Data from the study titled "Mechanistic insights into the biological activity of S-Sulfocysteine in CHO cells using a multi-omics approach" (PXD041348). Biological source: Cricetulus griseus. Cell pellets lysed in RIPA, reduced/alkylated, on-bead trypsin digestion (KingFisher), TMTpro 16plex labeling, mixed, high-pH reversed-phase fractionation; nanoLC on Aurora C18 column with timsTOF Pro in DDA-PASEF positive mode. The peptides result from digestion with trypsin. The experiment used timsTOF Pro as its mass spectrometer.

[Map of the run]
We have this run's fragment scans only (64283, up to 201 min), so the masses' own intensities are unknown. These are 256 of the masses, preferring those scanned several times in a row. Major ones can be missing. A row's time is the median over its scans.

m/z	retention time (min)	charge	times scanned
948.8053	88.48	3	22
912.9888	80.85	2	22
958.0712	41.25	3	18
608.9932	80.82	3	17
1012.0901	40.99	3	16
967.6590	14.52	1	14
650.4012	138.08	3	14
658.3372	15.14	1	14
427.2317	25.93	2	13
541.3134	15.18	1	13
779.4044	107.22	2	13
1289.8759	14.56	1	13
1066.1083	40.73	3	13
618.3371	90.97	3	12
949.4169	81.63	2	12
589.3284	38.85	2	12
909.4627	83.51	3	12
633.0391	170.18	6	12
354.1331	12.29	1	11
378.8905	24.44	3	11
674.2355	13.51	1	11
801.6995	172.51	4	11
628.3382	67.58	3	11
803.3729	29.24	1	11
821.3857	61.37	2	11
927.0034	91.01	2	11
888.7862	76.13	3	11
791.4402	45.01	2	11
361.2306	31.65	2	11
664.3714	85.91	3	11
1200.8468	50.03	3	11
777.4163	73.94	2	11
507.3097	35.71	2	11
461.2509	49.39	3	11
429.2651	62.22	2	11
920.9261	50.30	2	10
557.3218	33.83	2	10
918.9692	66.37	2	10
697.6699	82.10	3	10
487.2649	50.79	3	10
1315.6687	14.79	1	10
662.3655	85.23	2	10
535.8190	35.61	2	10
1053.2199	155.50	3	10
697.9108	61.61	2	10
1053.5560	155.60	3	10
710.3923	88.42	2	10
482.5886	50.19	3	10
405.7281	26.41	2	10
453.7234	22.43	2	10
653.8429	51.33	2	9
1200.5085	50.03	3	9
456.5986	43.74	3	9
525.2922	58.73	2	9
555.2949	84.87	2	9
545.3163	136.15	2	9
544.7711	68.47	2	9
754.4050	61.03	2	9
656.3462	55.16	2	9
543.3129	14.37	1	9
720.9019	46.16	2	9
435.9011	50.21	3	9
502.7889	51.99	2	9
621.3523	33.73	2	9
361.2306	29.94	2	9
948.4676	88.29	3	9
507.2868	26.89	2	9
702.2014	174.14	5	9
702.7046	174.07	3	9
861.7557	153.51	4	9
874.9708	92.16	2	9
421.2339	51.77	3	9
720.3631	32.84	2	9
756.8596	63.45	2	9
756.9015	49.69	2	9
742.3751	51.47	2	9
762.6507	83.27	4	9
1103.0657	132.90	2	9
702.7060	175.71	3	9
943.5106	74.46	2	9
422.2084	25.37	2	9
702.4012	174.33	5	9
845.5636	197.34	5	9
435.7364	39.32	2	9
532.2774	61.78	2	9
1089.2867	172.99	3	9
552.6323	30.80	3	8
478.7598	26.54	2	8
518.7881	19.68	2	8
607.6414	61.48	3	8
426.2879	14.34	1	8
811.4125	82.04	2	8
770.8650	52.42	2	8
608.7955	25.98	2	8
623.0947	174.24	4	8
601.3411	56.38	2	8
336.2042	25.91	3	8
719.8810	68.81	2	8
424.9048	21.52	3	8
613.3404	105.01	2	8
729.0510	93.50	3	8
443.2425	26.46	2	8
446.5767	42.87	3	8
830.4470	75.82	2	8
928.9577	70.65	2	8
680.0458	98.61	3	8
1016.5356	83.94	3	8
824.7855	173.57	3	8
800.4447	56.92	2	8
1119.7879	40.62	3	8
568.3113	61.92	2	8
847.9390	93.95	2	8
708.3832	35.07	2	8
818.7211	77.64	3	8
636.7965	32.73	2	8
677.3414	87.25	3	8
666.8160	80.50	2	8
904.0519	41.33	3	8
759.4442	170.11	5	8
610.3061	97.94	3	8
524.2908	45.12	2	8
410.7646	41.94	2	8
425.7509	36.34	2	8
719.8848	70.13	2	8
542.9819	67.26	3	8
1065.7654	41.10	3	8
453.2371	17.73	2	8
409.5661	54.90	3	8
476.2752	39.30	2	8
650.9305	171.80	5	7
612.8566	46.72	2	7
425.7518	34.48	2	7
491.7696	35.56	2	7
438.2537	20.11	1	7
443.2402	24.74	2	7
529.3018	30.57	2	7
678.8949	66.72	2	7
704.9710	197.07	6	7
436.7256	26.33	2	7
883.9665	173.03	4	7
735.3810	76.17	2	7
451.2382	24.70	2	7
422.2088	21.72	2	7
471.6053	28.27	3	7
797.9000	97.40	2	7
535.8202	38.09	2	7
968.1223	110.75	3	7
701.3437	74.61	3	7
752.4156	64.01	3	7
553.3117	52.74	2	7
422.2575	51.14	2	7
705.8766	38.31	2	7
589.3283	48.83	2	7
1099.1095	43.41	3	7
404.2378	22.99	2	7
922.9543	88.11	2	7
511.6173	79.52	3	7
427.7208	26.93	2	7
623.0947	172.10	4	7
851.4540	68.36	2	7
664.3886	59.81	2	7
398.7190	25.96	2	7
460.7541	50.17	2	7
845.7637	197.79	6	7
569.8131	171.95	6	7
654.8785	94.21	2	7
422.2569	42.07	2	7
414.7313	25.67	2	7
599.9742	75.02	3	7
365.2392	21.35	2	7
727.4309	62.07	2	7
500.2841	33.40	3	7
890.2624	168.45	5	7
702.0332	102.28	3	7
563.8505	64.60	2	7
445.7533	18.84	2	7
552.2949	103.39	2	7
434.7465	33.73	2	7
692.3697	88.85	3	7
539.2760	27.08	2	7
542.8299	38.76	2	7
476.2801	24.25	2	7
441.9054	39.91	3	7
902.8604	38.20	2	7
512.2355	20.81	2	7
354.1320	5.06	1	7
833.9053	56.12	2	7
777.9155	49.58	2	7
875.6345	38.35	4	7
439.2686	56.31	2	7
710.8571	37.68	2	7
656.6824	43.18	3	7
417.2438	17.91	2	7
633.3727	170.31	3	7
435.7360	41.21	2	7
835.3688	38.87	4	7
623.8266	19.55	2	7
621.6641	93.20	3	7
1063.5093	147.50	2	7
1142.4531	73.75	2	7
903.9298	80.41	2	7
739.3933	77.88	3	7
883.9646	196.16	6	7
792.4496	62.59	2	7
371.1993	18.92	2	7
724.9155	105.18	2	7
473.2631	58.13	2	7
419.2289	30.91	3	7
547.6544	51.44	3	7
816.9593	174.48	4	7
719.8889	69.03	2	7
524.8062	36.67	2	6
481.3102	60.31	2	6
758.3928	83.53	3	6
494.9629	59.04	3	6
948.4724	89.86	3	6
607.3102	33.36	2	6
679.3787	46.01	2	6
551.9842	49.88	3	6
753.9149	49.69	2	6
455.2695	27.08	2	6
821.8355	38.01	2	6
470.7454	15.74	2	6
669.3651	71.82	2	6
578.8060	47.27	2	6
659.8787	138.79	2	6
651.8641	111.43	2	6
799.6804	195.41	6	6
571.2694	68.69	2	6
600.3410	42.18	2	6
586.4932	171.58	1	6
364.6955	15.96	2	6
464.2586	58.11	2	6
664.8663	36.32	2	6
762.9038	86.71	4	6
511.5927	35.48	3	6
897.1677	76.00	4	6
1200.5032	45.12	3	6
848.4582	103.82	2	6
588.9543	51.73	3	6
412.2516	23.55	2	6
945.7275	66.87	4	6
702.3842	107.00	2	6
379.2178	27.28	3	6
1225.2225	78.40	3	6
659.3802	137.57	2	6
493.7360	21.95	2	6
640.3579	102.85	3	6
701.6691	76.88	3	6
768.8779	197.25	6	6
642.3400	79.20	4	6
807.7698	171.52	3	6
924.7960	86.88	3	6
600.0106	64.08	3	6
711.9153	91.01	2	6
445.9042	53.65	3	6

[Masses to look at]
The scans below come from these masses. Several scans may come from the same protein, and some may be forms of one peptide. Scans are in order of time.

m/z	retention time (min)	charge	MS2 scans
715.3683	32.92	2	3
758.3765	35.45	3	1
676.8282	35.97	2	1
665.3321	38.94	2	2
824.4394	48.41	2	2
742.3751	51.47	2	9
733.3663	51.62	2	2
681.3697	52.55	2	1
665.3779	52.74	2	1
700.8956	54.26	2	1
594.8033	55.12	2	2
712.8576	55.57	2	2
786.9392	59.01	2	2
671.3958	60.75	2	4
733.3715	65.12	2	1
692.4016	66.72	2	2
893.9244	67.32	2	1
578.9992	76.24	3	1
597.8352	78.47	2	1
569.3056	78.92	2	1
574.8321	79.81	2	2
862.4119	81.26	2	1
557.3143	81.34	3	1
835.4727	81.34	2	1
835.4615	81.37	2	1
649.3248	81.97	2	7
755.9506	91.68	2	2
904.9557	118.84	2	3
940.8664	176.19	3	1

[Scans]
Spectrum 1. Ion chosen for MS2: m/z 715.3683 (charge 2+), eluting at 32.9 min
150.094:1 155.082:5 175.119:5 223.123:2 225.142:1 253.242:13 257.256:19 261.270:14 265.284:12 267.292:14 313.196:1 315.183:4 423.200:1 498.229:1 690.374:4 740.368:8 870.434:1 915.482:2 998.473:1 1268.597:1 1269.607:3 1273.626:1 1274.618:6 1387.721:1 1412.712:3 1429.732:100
Call: [+304.2071]-QQEPGAPGGER
Conf.: 0.90
From: Proton myo-inositol cotransporter (LOC100750437, A0A061IIP9)
Peak annotations: 175.119 = y1, 498.229 = y5-17, 690.374 = b3, 740.368 = y8, 915.482 = b6, 1429.732 = p

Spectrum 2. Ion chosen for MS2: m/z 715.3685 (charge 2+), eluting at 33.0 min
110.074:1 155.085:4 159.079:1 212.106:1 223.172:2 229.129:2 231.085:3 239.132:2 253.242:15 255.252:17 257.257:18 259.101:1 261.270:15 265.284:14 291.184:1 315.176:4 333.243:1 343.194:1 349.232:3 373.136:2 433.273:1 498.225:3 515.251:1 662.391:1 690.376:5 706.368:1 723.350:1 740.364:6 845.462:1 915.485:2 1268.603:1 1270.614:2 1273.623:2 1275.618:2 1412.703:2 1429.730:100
The same precursor as scan 1 and at about the same time. The peaks in common include that scan's b3, b6 and y8.
Call: [+304.2071]-QQEPGAPGGER
Conf.: 0.90
From: Proton myo-inositol cotransporter (LOC100750437, A0A061IIP9)
Peak annotations: 433.273 = b1, 498.225 = y5-17, 515.251 = y5, 662.391 = a3, 690.376 = b3, 706.368 = p-18^2, 723.350 = y8-17, 740.364 = y8, 915.485 = b6, 1429.730 = p

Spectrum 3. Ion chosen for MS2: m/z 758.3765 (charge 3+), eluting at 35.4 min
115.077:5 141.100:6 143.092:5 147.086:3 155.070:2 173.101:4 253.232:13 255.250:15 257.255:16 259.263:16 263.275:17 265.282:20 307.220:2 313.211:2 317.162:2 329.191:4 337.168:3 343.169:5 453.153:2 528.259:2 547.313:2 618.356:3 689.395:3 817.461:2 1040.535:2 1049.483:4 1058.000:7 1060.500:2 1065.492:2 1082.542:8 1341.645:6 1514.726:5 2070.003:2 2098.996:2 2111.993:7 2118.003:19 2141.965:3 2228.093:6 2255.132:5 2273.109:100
Call: [+304.2071]-GGQAAQDTGTPAGGGEERPGR
Conf.: 0.90
From: pantothenate kinase (Pank1, A0A8C2MH32)
Peak annotations: 329.191 = y3, 547.313 = b3, 618.356 = b4, 689.395 = b5, 817.461 = b6, 1065.492 = y11-17, 1082.542 = y11, 1341.645 = y14, 2098.996 = b20, 2273.109 = p

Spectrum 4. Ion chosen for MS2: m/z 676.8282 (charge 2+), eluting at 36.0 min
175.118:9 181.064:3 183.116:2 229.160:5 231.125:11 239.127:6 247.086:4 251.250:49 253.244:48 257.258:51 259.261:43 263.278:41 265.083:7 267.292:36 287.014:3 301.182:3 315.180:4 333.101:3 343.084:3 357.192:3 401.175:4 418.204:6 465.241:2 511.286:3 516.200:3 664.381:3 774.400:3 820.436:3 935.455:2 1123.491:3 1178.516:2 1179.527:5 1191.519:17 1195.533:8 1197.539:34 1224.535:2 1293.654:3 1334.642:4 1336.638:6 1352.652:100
Call: [+304.2071]-C[+57.0215]NLQDNER
Conf.: 0.65
From: Thioredoxin reductase 1, cytoplasmic (A0A8C2M8P0), if the peptide is right
Peak annotations: 175.118 = y1, 401.175 = y3-17, 418.204 = y3, 465.241 = b1, 516.200 = y4-17, 664.381 = a3, 820.436 = b4, 935.455 = b5, 1352.652 = p

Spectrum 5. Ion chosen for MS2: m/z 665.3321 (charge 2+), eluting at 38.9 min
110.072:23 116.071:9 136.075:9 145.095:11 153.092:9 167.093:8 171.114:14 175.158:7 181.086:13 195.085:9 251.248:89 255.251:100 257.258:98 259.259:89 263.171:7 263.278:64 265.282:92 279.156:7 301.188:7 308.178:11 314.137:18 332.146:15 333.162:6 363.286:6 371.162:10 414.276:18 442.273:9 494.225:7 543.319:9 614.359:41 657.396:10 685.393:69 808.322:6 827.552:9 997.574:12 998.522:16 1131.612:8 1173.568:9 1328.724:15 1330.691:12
Call: [+304.2071]-HTAAPTDPTD
Conf.: 0.99
From: Proteolipid protein 2 (Plp2, G3HNB8)
Peak annotations: 110.072 = Imm-H, 314.137 = y3-18, 332.146 = y3, 414.276 = a1, 442.273 = b1, 543.319 = b2, 614.359 = b3, 657.396 = a4, 685.393 = b4, 998.522 = b7

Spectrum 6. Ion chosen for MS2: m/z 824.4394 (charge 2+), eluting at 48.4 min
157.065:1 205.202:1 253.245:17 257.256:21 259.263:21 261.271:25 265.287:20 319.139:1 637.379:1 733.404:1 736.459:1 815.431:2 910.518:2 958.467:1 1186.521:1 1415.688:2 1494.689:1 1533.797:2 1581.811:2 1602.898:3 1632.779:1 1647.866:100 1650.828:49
Call: [+304.2071]-GSSSDSSVGEK[+304.2071]
Conf.: 0.75
From: non-specific serine/threonine protein kinase (Wnk1, A0A9J7JQZ1), if the peptide is right
Peak annotations: 637.379 = y3, 736.459 = y4, 815.431 = p-18^2, 910.518 = y6, 1647.866 = p

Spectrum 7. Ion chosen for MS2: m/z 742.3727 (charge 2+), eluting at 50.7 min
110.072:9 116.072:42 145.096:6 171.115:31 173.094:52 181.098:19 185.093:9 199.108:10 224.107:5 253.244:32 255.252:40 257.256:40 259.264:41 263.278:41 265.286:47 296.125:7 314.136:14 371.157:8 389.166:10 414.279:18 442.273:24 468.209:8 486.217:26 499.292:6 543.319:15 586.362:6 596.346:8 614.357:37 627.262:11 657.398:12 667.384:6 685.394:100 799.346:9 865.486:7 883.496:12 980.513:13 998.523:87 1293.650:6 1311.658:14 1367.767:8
Relative to scan 5, the neutral mass is about 154.08 Da heavier. Shared peaks include scan 5's b1, b2, b3, b4 and b7. Shifted by that mass: scan 5's y3 to 486.217 (y5 here).
Call: [+304.2071]-HTAAPTDPTDGP
Conf.: 0.99
From: Proteolipid protein 2 (Plp2, G3HNB8)
Peak annotations: 110.072 = Imm-H, 116.072 = y1, 173.094 = y2, 181.098 = internal-PT-18, 199.108 = internal-PT, 296.125 = internal-PTD-18, 314.136 = internal-PTD, 371.157 = y4-18, 389.166 = y4, 414.279 = a1, 442.273 = b1, 468.209 = y5-18, 486.217 = y5, 543.319 = b2, 586.362 = a3, 596.346 = b3-18, 614.357 = b3, 627.262 = internal-PTDPTD, 657.398 = a4, 667.384 = b4-18, 685.394 = b4, 799.346 = y8, 865.486 = b6-18, 883.496 = b6, 980.513 = b7-18, 998.523 = b7, 1293.650 = b10-18, 1311.658 = b10

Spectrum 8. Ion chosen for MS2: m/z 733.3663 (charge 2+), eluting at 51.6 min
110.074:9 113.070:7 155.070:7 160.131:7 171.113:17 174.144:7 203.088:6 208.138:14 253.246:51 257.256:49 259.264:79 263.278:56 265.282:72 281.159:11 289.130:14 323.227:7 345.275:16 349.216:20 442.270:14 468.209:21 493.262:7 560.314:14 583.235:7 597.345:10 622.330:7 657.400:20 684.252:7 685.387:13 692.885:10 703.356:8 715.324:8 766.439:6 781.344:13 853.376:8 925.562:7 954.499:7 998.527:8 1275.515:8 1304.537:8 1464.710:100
Call: [+304.2071]-HTAAPTDPT[-18.0106]DGP
Conf.: 0.20
Alternatives: [+304.2071]-HTAAPTDPTD[-18.0106]GP (0.10)
From: Proteolipid protein 2 (Plp2, G3HNB8), if the peptide is right
Peak annotations for the first candidate: 110.074 = Imm-H, 442.270 = b1, 468.209 = y5, 583.235 = y6, 657.400 = a4, 685.387 = b4, 781.344 = y8, 998.527 = b7

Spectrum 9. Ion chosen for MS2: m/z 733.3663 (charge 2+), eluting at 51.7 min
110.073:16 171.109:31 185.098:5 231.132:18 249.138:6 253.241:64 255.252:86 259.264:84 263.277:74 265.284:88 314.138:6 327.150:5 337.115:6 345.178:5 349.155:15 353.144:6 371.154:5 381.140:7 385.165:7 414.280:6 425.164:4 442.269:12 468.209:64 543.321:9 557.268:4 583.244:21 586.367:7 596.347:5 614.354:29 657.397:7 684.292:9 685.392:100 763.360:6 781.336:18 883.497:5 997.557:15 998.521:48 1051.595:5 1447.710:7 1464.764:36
Call: [+304.2071]-HTAAPTDPT[-18.0106]DGP
Conf.: 0.45
Alternatives: [+304.2071]-HTAAPTDPTD[-18.0106]GP (0.20)
From: Proteolipid protein 2 (Plp2, G3HNB8), if the peptide is right
Peak annotations for the first candidate: 110.073 = Imm-H, 353.144 = y4-18, 371.154 = y4, 414.280 = a1, 442.269 = b1, 468.209 = y5, 543.321 = b2, 583.244 = y6, 586.367 = a3, 596.347 = b3-18, 614.354 = b3, 657.397 = a4, 684.292 = y7, 685.392 = b4, 781.336 = y8, 883.497 = b6, 998.521 = b7

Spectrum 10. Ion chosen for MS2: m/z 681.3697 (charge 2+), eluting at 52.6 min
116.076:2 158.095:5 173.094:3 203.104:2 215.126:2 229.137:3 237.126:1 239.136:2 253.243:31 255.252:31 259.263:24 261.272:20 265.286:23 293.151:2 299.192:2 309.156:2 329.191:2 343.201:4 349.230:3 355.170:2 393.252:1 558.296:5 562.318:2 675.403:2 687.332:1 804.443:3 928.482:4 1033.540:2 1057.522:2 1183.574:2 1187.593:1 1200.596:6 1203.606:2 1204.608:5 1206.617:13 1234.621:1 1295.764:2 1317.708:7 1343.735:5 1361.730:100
Call: [+304.2071]-EQIEAGTPGR
Conf.: 0.75
From: Thioredoxin reductase 1, cytoplasmic (A0A8C2M8P0), if the peptide is right
Peak annotations: 158.095 = y1-17, 329.191 = y3, 558.296 = y6, 562.318 = b2, 675.403 = b3, 687.332 = y7, 804.443 = b4, 928.482 = y9, 1033.540 = b7, 1361.730 = p

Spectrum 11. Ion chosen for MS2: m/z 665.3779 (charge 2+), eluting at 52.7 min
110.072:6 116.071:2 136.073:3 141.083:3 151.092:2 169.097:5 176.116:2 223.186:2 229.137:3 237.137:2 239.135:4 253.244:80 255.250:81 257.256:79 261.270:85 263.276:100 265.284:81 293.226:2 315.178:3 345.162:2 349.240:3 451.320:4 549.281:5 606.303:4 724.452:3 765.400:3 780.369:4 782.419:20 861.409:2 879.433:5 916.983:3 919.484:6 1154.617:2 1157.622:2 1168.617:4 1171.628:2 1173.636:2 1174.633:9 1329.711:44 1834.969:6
Call: unassigned

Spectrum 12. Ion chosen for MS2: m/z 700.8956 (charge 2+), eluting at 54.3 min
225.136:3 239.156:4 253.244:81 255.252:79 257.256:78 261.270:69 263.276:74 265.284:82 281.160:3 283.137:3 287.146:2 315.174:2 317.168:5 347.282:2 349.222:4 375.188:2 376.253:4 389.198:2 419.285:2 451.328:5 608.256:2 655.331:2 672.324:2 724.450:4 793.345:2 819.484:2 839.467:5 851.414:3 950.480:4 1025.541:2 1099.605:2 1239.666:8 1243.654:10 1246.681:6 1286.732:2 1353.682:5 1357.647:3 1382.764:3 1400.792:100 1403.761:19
Call: [+304.2071]-AADDSSVK[+304.2071]
Conf.: 0.60
From: Pre-mRNA-processing factor 19 (Prpf19, A0A9J7JIS8), if the peptide is right
Peak annotations: 376.253 = b1, 451.328 = y1, 724.450 = y4, 839.467 = y5, 851.414 = b6, 950.480 = b7, 1025.541 = y7, 1400.792 = p

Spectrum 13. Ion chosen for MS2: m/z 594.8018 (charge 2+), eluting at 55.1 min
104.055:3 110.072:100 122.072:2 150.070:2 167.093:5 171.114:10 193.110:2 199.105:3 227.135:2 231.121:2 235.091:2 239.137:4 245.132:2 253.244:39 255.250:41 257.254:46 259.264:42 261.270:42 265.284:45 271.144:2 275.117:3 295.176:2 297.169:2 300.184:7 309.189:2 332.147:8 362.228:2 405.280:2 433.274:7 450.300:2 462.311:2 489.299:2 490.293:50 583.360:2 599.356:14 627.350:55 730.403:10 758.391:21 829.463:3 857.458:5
Call: [+304.2071]-GAGHMVPTD
Conf.: 0.99
From: Carboxypeptidase (Ctsa, A0A8C2MCT4)
Peak annotations: 110.072 = Imm-H, 171.114 = internal-PT-28, 199.105 = internal-PT, 235.091 = y2, 332.147 = y3, 405.280 = a2, 433.274 = b2, 490.293 = b3, 599.356 = a4, 627.350 = b4, 758.391 = b5, 829.463 = a6, 857.458 = b6

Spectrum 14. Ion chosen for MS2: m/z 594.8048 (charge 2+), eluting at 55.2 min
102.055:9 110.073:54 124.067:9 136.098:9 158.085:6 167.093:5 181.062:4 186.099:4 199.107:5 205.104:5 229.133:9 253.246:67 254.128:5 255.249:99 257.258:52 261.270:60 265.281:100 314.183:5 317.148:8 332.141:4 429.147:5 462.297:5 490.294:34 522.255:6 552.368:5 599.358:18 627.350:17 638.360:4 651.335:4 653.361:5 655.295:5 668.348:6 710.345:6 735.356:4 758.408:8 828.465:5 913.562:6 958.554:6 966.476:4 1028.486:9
Call: [+304.2071]-GAGHMVPTD
Conf.: 0.30
From: Carboxypeptidase (Ctsa, A0A8C2MCT4), if the peptide is right
Peak annotations: 110.073 = Imm-H, 314.183 = b4^2, 332.141 = y3, 462.297 = a3, 490.294 = b3, 599.358 = a4, 627.350 = b4, 758.408 = b5

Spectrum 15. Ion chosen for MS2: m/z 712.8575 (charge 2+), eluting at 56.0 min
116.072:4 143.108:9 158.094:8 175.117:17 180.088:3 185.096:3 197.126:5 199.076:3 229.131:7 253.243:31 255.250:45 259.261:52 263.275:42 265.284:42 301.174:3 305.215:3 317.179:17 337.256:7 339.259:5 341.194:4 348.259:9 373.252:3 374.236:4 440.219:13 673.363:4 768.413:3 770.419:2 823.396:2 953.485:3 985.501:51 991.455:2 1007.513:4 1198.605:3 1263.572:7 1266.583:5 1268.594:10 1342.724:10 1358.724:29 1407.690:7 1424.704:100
Call: [+304.2071]-ESTNEAAWGR
Conf.: 0.50
From: Proton myo-inositol cotransporter (LOC100750437, A0A061IIP9), if the peptide is right
Peak annotations: 158.094 = y1-17, 175.117 = y1, 305.215 = whole tag, 991.455 = y9, 1007.513 = b7, 1424.704 = p

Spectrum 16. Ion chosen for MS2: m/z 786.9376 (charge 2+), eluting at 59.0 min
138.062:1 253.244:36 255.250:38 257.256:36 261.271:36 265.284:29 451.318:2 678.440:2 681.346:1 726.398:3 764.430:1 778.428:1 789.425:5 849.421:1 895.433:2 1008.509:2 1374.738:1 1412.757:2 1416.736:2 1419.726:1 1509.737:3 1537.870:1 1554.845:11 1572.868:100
Call: [+304.2071]-ATAADDSSVK[+304.2071]
Conf.: 0.55
From: Pre-mRNA-processing factor 19 (Prpf19, A0A9J7JIS8), if the peptide is right
Peak annotations: 451.318 = y1, 778.428 = p-17^2, 849.421 = b6, 1008.509 = y7-17, 1572.868 = p

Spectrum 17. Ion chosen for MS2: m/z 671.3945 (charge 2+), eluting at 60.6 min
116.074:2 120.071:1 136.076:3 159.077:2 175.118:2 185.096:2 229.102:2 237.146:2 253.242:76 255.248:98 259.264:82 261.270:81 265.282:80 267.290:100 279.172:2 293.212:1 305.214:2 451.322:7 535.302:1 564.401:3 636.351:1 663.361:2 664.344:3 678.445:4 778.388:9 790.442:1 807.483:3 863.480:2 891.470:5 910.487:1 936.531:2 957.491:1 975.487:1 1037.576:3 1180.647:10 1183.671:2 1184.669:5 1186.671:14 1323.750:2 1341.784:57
Call: [+304.2071]-TEGADLK[+304.2071]
Conf.: 0.90
From: Centromere protein F isoform X1 (Cenpf, A0A061I552)
Peak annotations: 305.214 = whole tag, 451.322 = y1, 535.302 = b2, 564.401 = y2, 663.361 = b4, 778.388 = b5, 807.483 = y5, 863.480 = a6, 891.470 = b6, 936.531 = y6, 1341.784 = p

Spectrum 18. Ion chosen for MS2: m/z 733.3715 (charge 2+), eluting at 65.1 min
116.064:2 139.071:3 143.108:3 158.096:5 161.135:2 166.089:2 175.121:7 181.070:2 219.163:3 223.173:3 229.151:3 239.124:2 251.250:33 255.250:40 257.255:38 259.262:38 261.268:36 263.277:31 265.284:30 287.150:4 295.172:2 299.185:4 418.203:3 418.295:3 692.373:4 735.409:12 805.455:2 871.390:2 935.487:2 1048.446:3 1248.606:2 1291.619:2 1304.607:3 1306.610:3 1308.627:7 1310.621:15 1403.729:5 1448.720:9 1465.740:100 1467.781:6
Call: [+304.2071]-IC[+57.0215]NLQDNER
Conf.: 0.65
From: Thioredoxin reductase 1, cytoplasmic (A0A8C2M8P0), if the peptide is right
Peak annotations: 175.121 = y1, 418.203 = y3, 418.295 = b1, 692.373 = b3, 805.455 = b4, 871.390 = y7-17, 1048.446 = y8, 1291.619 = b8, 1465.740 = p

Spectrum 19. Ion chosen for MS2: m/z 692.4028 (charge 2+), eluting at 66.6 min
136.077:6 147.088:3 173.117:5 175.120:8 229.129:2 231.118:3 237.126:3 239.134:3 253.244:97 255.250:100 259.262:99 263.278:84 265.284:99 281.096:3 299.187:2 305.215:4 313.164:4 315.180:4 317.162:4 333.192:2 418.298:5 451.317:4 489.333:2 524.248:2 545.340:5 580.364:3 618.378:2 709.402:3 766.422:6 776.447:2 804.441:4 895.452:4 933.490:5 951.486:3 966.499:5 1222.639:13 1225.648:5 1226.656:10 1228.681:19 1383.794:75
Call: [+304.2071]-LAEGEEK[+304.2071]
Conf.: 0.90
From: Heterochromatin protein 1-binding protein 3 (Hp1bp3, G3I486)
Peak annotations: 305.215 = whole tag, 418.298 = b1, 451.317 = y1, 489.333 = b2, 580.364 = y2, 618.378 = b3, 709.402 = y3, 766.422 = y4, 776.447 = a5, 804.441 = b5, 895.452 = y5, 933.490 = b6, 966.499 = y6, 1383.794 = p

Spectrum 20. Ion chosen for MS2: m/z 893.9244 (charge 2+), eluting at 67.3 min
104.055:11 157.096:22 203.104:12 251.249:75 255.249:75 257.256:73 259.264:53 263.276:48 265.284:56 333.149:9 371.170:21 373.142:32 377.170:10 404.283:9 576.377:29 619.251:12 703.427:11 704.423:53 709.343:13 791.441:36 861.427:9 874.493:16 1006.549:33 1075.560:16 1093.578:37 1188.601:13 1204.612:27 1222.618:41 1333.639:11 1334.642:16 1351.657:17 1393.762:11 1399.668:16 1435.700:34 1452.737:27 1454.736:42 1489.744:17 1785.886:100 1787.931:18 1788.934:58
Call: [+304.2071]-VTAQSTNSEETMQG
Conf.: 0.99
From: Thioredoxin reductase 1, cytoplasmic (A0A8C2M8P0)
Peak annotations: 104.055 = Imm-M, 404.283 = b1, 576.377 = b3, 704.423 = b4, 874.493 = b6-18, 1006.549 = b7, 1075.560 = b8-18, 1093.578 = b8, 1204.612 = b9-18, 1222.618 = b9, 1333.639 = b10-18, 1334.642 = b10-17, 1351.657 = b10, 1435.700 = b11-17, 1452.737 = b11

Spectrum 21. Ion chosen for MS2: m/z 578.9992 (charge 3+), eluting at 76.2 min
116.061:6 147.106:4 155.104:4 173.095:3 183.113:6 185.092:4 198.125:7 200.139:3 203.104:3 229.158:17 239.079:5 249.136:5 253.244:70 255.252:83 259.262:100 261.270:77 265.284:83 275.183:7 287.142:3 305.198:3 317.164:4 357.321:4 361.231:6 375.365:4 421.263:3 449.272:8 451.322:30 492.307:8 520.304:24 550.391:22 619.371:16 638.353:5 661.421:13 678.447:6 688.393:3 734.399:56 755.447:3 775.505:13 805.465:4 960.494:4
Call: [+304.2071]-GSAVDPEPQVK[+304.2071]
Conf.: 0.99
From: Heterochromatin protein 1-binding protein 3 (Hp1bp3, G3I486)
Peak annotations: 449.272 = b2, 451.322 = y1, 492.307 = a3, 520.304 = b3, 550.391 = y2, 619.371 = b4, 661.421 = y3-17, 678.447 = y3, 734.399 = b5, 775.505 = y4, 960.494 = b7

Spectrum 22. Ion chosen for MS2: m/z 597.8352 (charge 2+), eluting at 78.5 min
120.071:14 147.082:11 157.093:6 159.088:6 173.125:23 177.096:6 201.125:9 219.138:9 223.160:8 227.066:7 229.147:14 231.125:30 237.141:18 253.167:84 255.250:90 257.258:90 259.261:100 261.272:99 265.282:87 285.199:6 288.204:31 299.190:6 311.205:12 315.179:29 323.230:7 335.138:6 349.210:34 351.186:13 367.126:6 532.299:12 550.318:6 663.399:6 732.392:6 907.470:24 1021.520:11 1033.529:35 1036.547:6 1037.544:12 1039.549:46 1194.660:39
Call: [+304.2071]-ASSLEDLR
Conf.: 0.90
From: 28S rRNA (cytosine-C(5))-methyltransferase (H671_4g11615, A0A061IBM6)
Peak annotations: 288.204 = y2, 550.318 = b3, 663.399 = b4, 732.392 = y6, 907.470 = b6

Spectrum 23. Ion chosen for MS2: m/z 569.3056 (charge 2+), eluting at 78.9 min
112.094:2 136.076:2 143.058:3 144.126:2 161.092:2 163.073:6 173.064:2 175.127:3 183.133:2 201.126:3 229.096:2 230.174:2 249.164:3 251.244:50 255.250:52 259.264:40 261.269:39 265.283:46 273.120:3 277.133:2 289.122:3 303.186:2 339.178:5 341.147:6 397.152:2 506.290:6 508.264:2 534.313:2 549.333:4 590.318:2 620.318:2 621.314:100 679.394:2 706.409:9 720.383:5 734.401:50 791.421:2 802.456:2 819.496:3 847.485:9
Call: [+304.2071]-SGGDILQSG
Conf.: 0.98
From: Thioredoxin reductase 1, cytoplasmic (A0A8C2M8P0)
Peak annotations: 163.073 = y2, 273.120 = y3-18, 506.290 = b3, 621.314 = b4, 706.409 = a5, 734.401 = b5, 819.496 = a6, 847.485 = b6

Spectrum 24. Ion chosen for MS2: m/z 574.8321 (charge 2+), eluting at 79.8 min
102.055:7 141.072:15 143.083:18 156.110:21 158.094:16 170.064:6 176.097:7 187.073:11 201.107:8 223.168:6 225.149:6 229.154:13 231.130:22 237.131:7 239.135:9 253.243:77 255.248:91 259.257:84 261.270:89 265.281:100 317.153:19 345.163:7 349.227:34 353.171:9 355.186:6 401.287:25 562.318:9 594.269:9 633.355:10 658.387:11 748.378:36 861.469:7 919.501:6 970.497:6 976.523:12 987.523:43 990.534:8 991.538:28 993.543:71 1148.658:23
Call: [+304.2071]-GEAADLLR
Conf.: 0.90
From: Caveolae associated 1 (Cavin1, G3HLX0)
Peak annotations: 102.055 = Imm-E, 158.094 = y1-17, 401.287 = y3, 562.318 = b3, 633.355 = b4, 658.387 = y6, 748.378 = b5, 861.469 = b6, 1148.658 = p

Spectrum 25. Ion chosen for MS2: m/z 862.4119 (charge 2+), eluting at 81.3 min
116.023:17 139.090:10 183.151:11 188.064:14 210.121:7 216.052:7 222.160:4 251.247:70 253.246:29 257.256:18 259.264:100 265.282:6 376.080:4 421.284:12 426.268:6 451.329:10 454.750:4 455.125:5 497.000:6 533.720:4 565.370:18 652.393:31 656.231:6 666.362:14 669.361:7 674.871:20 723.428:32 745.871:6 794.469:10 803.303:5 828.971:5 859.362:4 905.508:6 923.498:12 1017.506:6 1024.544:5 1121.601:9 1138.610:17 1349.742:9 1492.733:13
Call: no confident match

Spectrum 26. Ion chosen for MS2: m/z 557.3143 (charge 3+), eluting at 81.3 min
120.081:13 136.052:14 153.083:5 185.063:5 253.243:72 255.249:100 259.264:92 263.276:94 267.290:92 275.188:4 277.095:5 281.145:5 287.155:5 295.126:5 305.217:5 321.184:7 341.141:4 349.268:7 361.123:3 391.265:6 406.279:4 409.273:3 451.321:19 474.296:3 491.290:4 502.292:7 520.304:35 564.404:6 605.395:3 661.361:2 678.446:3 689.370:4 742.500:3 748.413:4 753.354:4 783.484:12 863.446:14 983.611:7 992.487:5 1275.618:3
Call: [+304.2071]-SQLDDENLK[+304.2071]
Conf.: 0.90
From: Serine/threonine-protein kinase SIK3 (A0A8C2LEI3)
Peak annotations: 305.217 = whole tag, 451.321 = y1, 502.292 = b2-18, 520.304 = b2, 564.404 = y2, 605.395 = a3, 678.446 = y3, 748.413 = b4, 863.446 = b5, 992.487 = b6

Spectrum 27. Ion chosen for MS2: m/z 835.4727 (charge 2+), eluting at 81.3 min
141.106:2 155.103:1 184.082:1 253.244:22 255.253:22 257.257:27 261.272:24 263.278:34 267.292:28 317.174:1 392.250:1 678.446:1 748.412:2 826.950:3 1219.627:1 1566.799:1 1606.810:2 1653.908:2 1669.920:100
Call: [+304.2071]-SQLDDENLK[+304.2071]
Conf.: 0.90
From: Serine/threonine-protein kinase SIK3 (A0A8C2LEI3)
Peak annotations: 392.250 = b1, 678.446 = y3, 748.412 = b4, 826.950 = p-17^2, 1219.627 = b8, 1669.920 = p

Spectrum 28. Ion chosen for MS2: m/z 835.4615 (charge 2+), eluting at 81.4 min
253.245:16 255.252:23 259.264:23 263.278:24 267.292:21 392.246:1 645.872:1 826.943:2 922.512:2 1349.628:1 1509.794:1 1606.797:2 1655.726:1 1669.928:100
Call: [+304.2071]-SQLDDENLK[+304.2071]
Conf.: 0.90
From: Serine/threonine-protein kinase SIK3 (A0A8C2LEI3)
Peak annotations: 392.246 = b1, 826.943 = p-17^2, 922.512 = y5, 1669.928 = p

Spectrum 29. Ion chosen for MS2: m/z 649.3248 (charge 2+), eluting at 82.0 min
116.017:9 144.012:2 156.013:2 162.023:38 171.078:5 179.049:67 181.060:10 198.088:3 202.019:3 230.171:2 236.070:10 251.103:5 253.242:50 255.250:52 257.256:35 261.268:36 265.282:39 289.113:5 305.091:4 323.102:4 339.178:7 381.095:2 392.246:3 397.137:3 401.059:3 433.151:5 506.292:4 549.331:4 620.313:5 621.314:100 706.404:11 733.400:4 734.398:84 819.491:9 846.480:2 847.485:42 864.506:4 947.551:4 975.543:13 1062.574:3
Against scan 23, the neutral mass is about 160.04 Da heavier. Shared peaks include that scan's b3, b4, b5 and b6. Moved by the same mass: that scan's y2 to 323.102 (y3 here).
Call: [+304.2071]-SGGDILQSGC[+57.0215]
Conf.: 0.99
From: Thioredoxin reductase 1, cytoplasmic (A0A8C2M8P0)
Peak annotations: 179.049 = y1, 236.070 = y2, 305.091 = y3-18, 323.102 = y3, 392.246 = b1, 433.151 = y4-18, 506.292 = b3, 621.314 = b4, 706.404 = a5, 734.398 = b5, 819.491 = a6, 847.485 = b6, 947.551 = a7, 975.543 = b7, 1062.574 = b8

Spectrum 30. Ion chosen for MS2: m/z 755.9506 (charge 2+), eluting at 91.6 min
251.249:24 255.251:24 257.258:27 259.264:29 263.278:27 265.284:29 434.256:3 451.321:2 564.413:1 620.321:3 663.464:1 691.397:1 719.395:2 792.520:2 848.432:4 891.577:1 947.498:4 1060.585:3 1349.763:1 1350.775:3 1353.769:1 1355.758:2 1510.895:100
Call: [+304.2071]-EGEVEVLK[+304.2071]
Conf.: 0.90
From: Caveolae associated 1 (Cavin1, G3HLX0)
Peak annotations: 434.256 = b1, 451.321 = y1, 564.413 = y2, 620.321 = b3, 663.464 = y3, 691.397 = a4, 719.395 = b4, 792.520 = y4, 848.432 = b5, 891.577 = y5, 947.498 = b6, 1060.585 = b7, 1510.895 = p

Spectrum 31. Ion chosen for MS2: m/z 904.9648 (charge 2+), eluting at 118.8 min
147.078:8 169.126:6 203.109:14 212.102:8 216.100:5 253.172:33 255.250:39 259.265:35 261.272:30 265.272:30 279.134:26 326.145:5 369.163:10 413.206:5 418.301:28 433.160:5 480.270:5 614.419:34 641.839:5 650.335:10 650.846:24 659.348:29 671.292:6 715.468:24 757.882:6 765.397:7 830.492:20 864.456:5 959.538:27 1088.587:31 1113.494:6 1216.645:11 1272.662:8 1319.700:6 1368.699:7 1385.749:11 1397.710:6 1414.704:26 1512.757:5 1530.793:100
Call: [+304.2071]-IPVTDEEQTNVPY
Conf.: 0.99
From: Thioredoxin reductase 1, cytoplasmic (A0A8C2M8P0)
Peak annotations: 216.100 = internal-TN, 279.134 = y2, 413.206 = internal-PVTD, 418.301 = b1, 614.419 = b3, 671.292 = internal-PVTDEE, 715.468 = b4, 830.492 = b5, 959.538 = b6, 1088.587 = b7, 1216.645 = b8, 1414.704 = b10-17, 1512.757 = b11-18, 1530.793 = b11

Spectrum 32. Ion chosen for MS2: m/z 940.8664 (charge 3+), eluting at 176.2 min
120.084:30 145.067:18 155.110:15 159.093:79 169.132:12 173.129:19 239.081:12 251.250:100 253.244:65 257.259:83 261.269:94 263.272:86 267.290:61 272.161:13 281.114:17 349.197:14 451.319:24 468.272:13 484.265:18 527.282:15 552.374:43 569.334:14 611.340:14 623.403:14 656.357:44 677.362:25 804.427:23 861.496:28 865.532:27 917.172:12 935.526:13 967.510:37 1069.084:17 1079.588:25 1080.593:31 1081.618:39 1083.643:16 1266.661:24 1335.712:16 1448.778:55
Call: [+304.2071]-YSTPVDIWSIGTIFAELATK[+304.2071]
Conf.: 0.90
From: Cell division control protein 2-like (Cdk1, G3HVL1)
Peak annotations: 159.093 = Imm-W, 272.161 = internal-IGT, 451.319 = y1, 468.272 = b1, 552.374 = y2, 623.403 = y3, 656.357 = b3, 865.532 = y5, 967.510 = b6, 1080.593 = b7, 1083.643 = y7, 1266.661 = b8, 1335.712 = b9-18, 1448.778 = b10-18

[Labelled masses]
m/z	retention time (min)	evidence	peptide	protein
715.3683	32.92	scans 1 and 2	[+304.2071]-QQEPGAPGGER	Proton myo-inositol cotransporter (A0A061IIP9)
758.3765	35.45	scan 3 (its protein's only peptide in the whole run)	[+304.2071]-GGQAAQDTGTPAGGGEERPGR	Pank1 (rests on one peptide)
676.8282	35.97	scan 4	[+304.2071]-C[+57.0215]NLQDNER (uncertain)	Thioredoxin reductase 1, cytoplasmic (A0A8C2M8P0), if the peptide is right
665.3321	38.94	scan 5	[+304.2071]-HTAAPTDPTD	Plp2
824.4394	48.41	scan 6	[+304.2071]-GSSSDSSVGEK[+304.2071] (uncertain)	Wnk1, if the peptide is right
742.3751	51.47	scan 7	[+304.2071]-HTAAPTDPTDGP	Plp2
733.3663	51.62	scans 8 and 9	[+304.2071]-HTAAPTDPT[-18.0106]DGP (only a guess)	Plp2, if the peptide is right
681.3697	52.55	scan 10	[+304.2071]-EQIEAGTPGR (uncertain)	Thioredoxin reductase 1, cytoplasmic (A0A8C2M8P0), if the peptide is right
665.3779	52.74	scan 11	no label	-
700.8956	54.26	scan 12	[+304.2071]-AADDSSVK[+304.2071] (uncertain)	Prpf19, if the peptide is right
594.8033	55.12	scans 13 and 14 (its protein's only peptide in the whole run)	[+304.2071]-GAGHMVPTD	Ctsa (rests on one peptide)
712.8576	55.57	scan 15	[+304.2071]-ESTNEAAWGR (only a guess)	Proton myo-inositol cotransporter (A0A061IIP9), if the peptide is right
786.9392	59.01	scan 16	[+304.2071]-ATAADDSSVK[+304.2071] (uncertain)	Prpf19, if the peptide is right
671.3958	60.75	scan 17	[+304.2071]-TEGADLK[+304.2071]	Cenpf
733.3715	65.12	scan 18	[+304.2071]-IC[+57.0215]NLQDNER (uncertain)	Thioredoxin reductase 1, cytoplasmic (A0A8C2M8P0), if the peptide is right
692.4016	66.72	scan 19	[+304.2071]-LAEGEEK[+304.2071]	Hp1bp3
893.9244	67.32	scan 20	[+304.2071]-VTAQSTNSEETMQG	Thioredoxin reductase 1, cytoplasmic (A0A8C2M8P0)
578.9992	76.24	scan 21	[+304.2071]-GSAVDPEPQVK[+304.2071]	Hp1bp3
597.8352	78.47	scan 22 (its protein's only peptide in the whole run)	[+304.2071]-ASSLEDLR	28S rRNA (cytosine-C(5))-methyltransferase (A0A061IBM6) (rests on one peptide)
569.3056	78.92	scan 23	[+304.2071]-SGGDILQSG	Thioredoxin reductase 1, cytoplasmic (A0A8C2M8P0)
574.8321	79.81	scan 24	[+304.2071]-GEAADLLR	Cavin1
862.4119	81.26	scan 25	no label	-
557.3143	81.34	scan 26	[+304.2071]-SQLDDENLK[+304.2071]	Serine/threonine-protein kinase SIK3 (A0A8C2LEI3)
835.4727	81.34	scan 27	[+304.2071]-SQLDDENLK[+304.2071]	Serine/threonine-protein kinase SIK3 (A0A8C2LEI3)
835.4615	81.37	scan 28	[+304.2071]-SQLDDENLK[+304.2071]	Serine/threonine-protein kinase SIK3 (A0A8C2LEI3)
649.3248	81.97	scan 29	[+304.2071]-SGGDILQSGC[+57.0215]	Thioredoxin reductase 1, cytoplasmic (A0A8C2M8P0)
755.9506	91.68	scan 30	[+304.2071]-EGEVEVLK[+304.2071]	Cavin1
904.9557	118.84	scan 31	[+304.2071]-IPVTDEEQTNVPY	Thioredoxin reductase 1, cytoplasmic (A0A8C2M8P0)
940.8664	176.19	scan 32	[+304.2071]-YSTPVDIWSIGTIFAELATK[+304.2071]	Cdk1

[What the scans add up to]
- Scans 5 and 7: 2 peptides of Proteolipid protein 2 (Plp2, G3HNB8). These scans cover residues 140-151 of its 151 residues. Scans 8 and 9 may belong here too.
- Scans 19 and 21: 2 peptides of Heterochromatin protein 1-binding protein 3 (Hp1bp3, G3I486). These scans cover residues 57-63 and 247-257 of its 561 residues.
- Scans 20, 23, 29 and 31: 4 peptides of Thioredoxin reductase 1, cytoplasmic (A0A8C2M8P0). These scans cover residues 407-420, 454-466 and 626-635 of its 635 residues. Scans 4, 10 and 18 may belong here too.
- Scans 24 and 30: 2 peptides of Caveolae associated 1 (Cavin1, G3HLX0). These scans cover residues 331-338 and 357-364 of its 391 residues.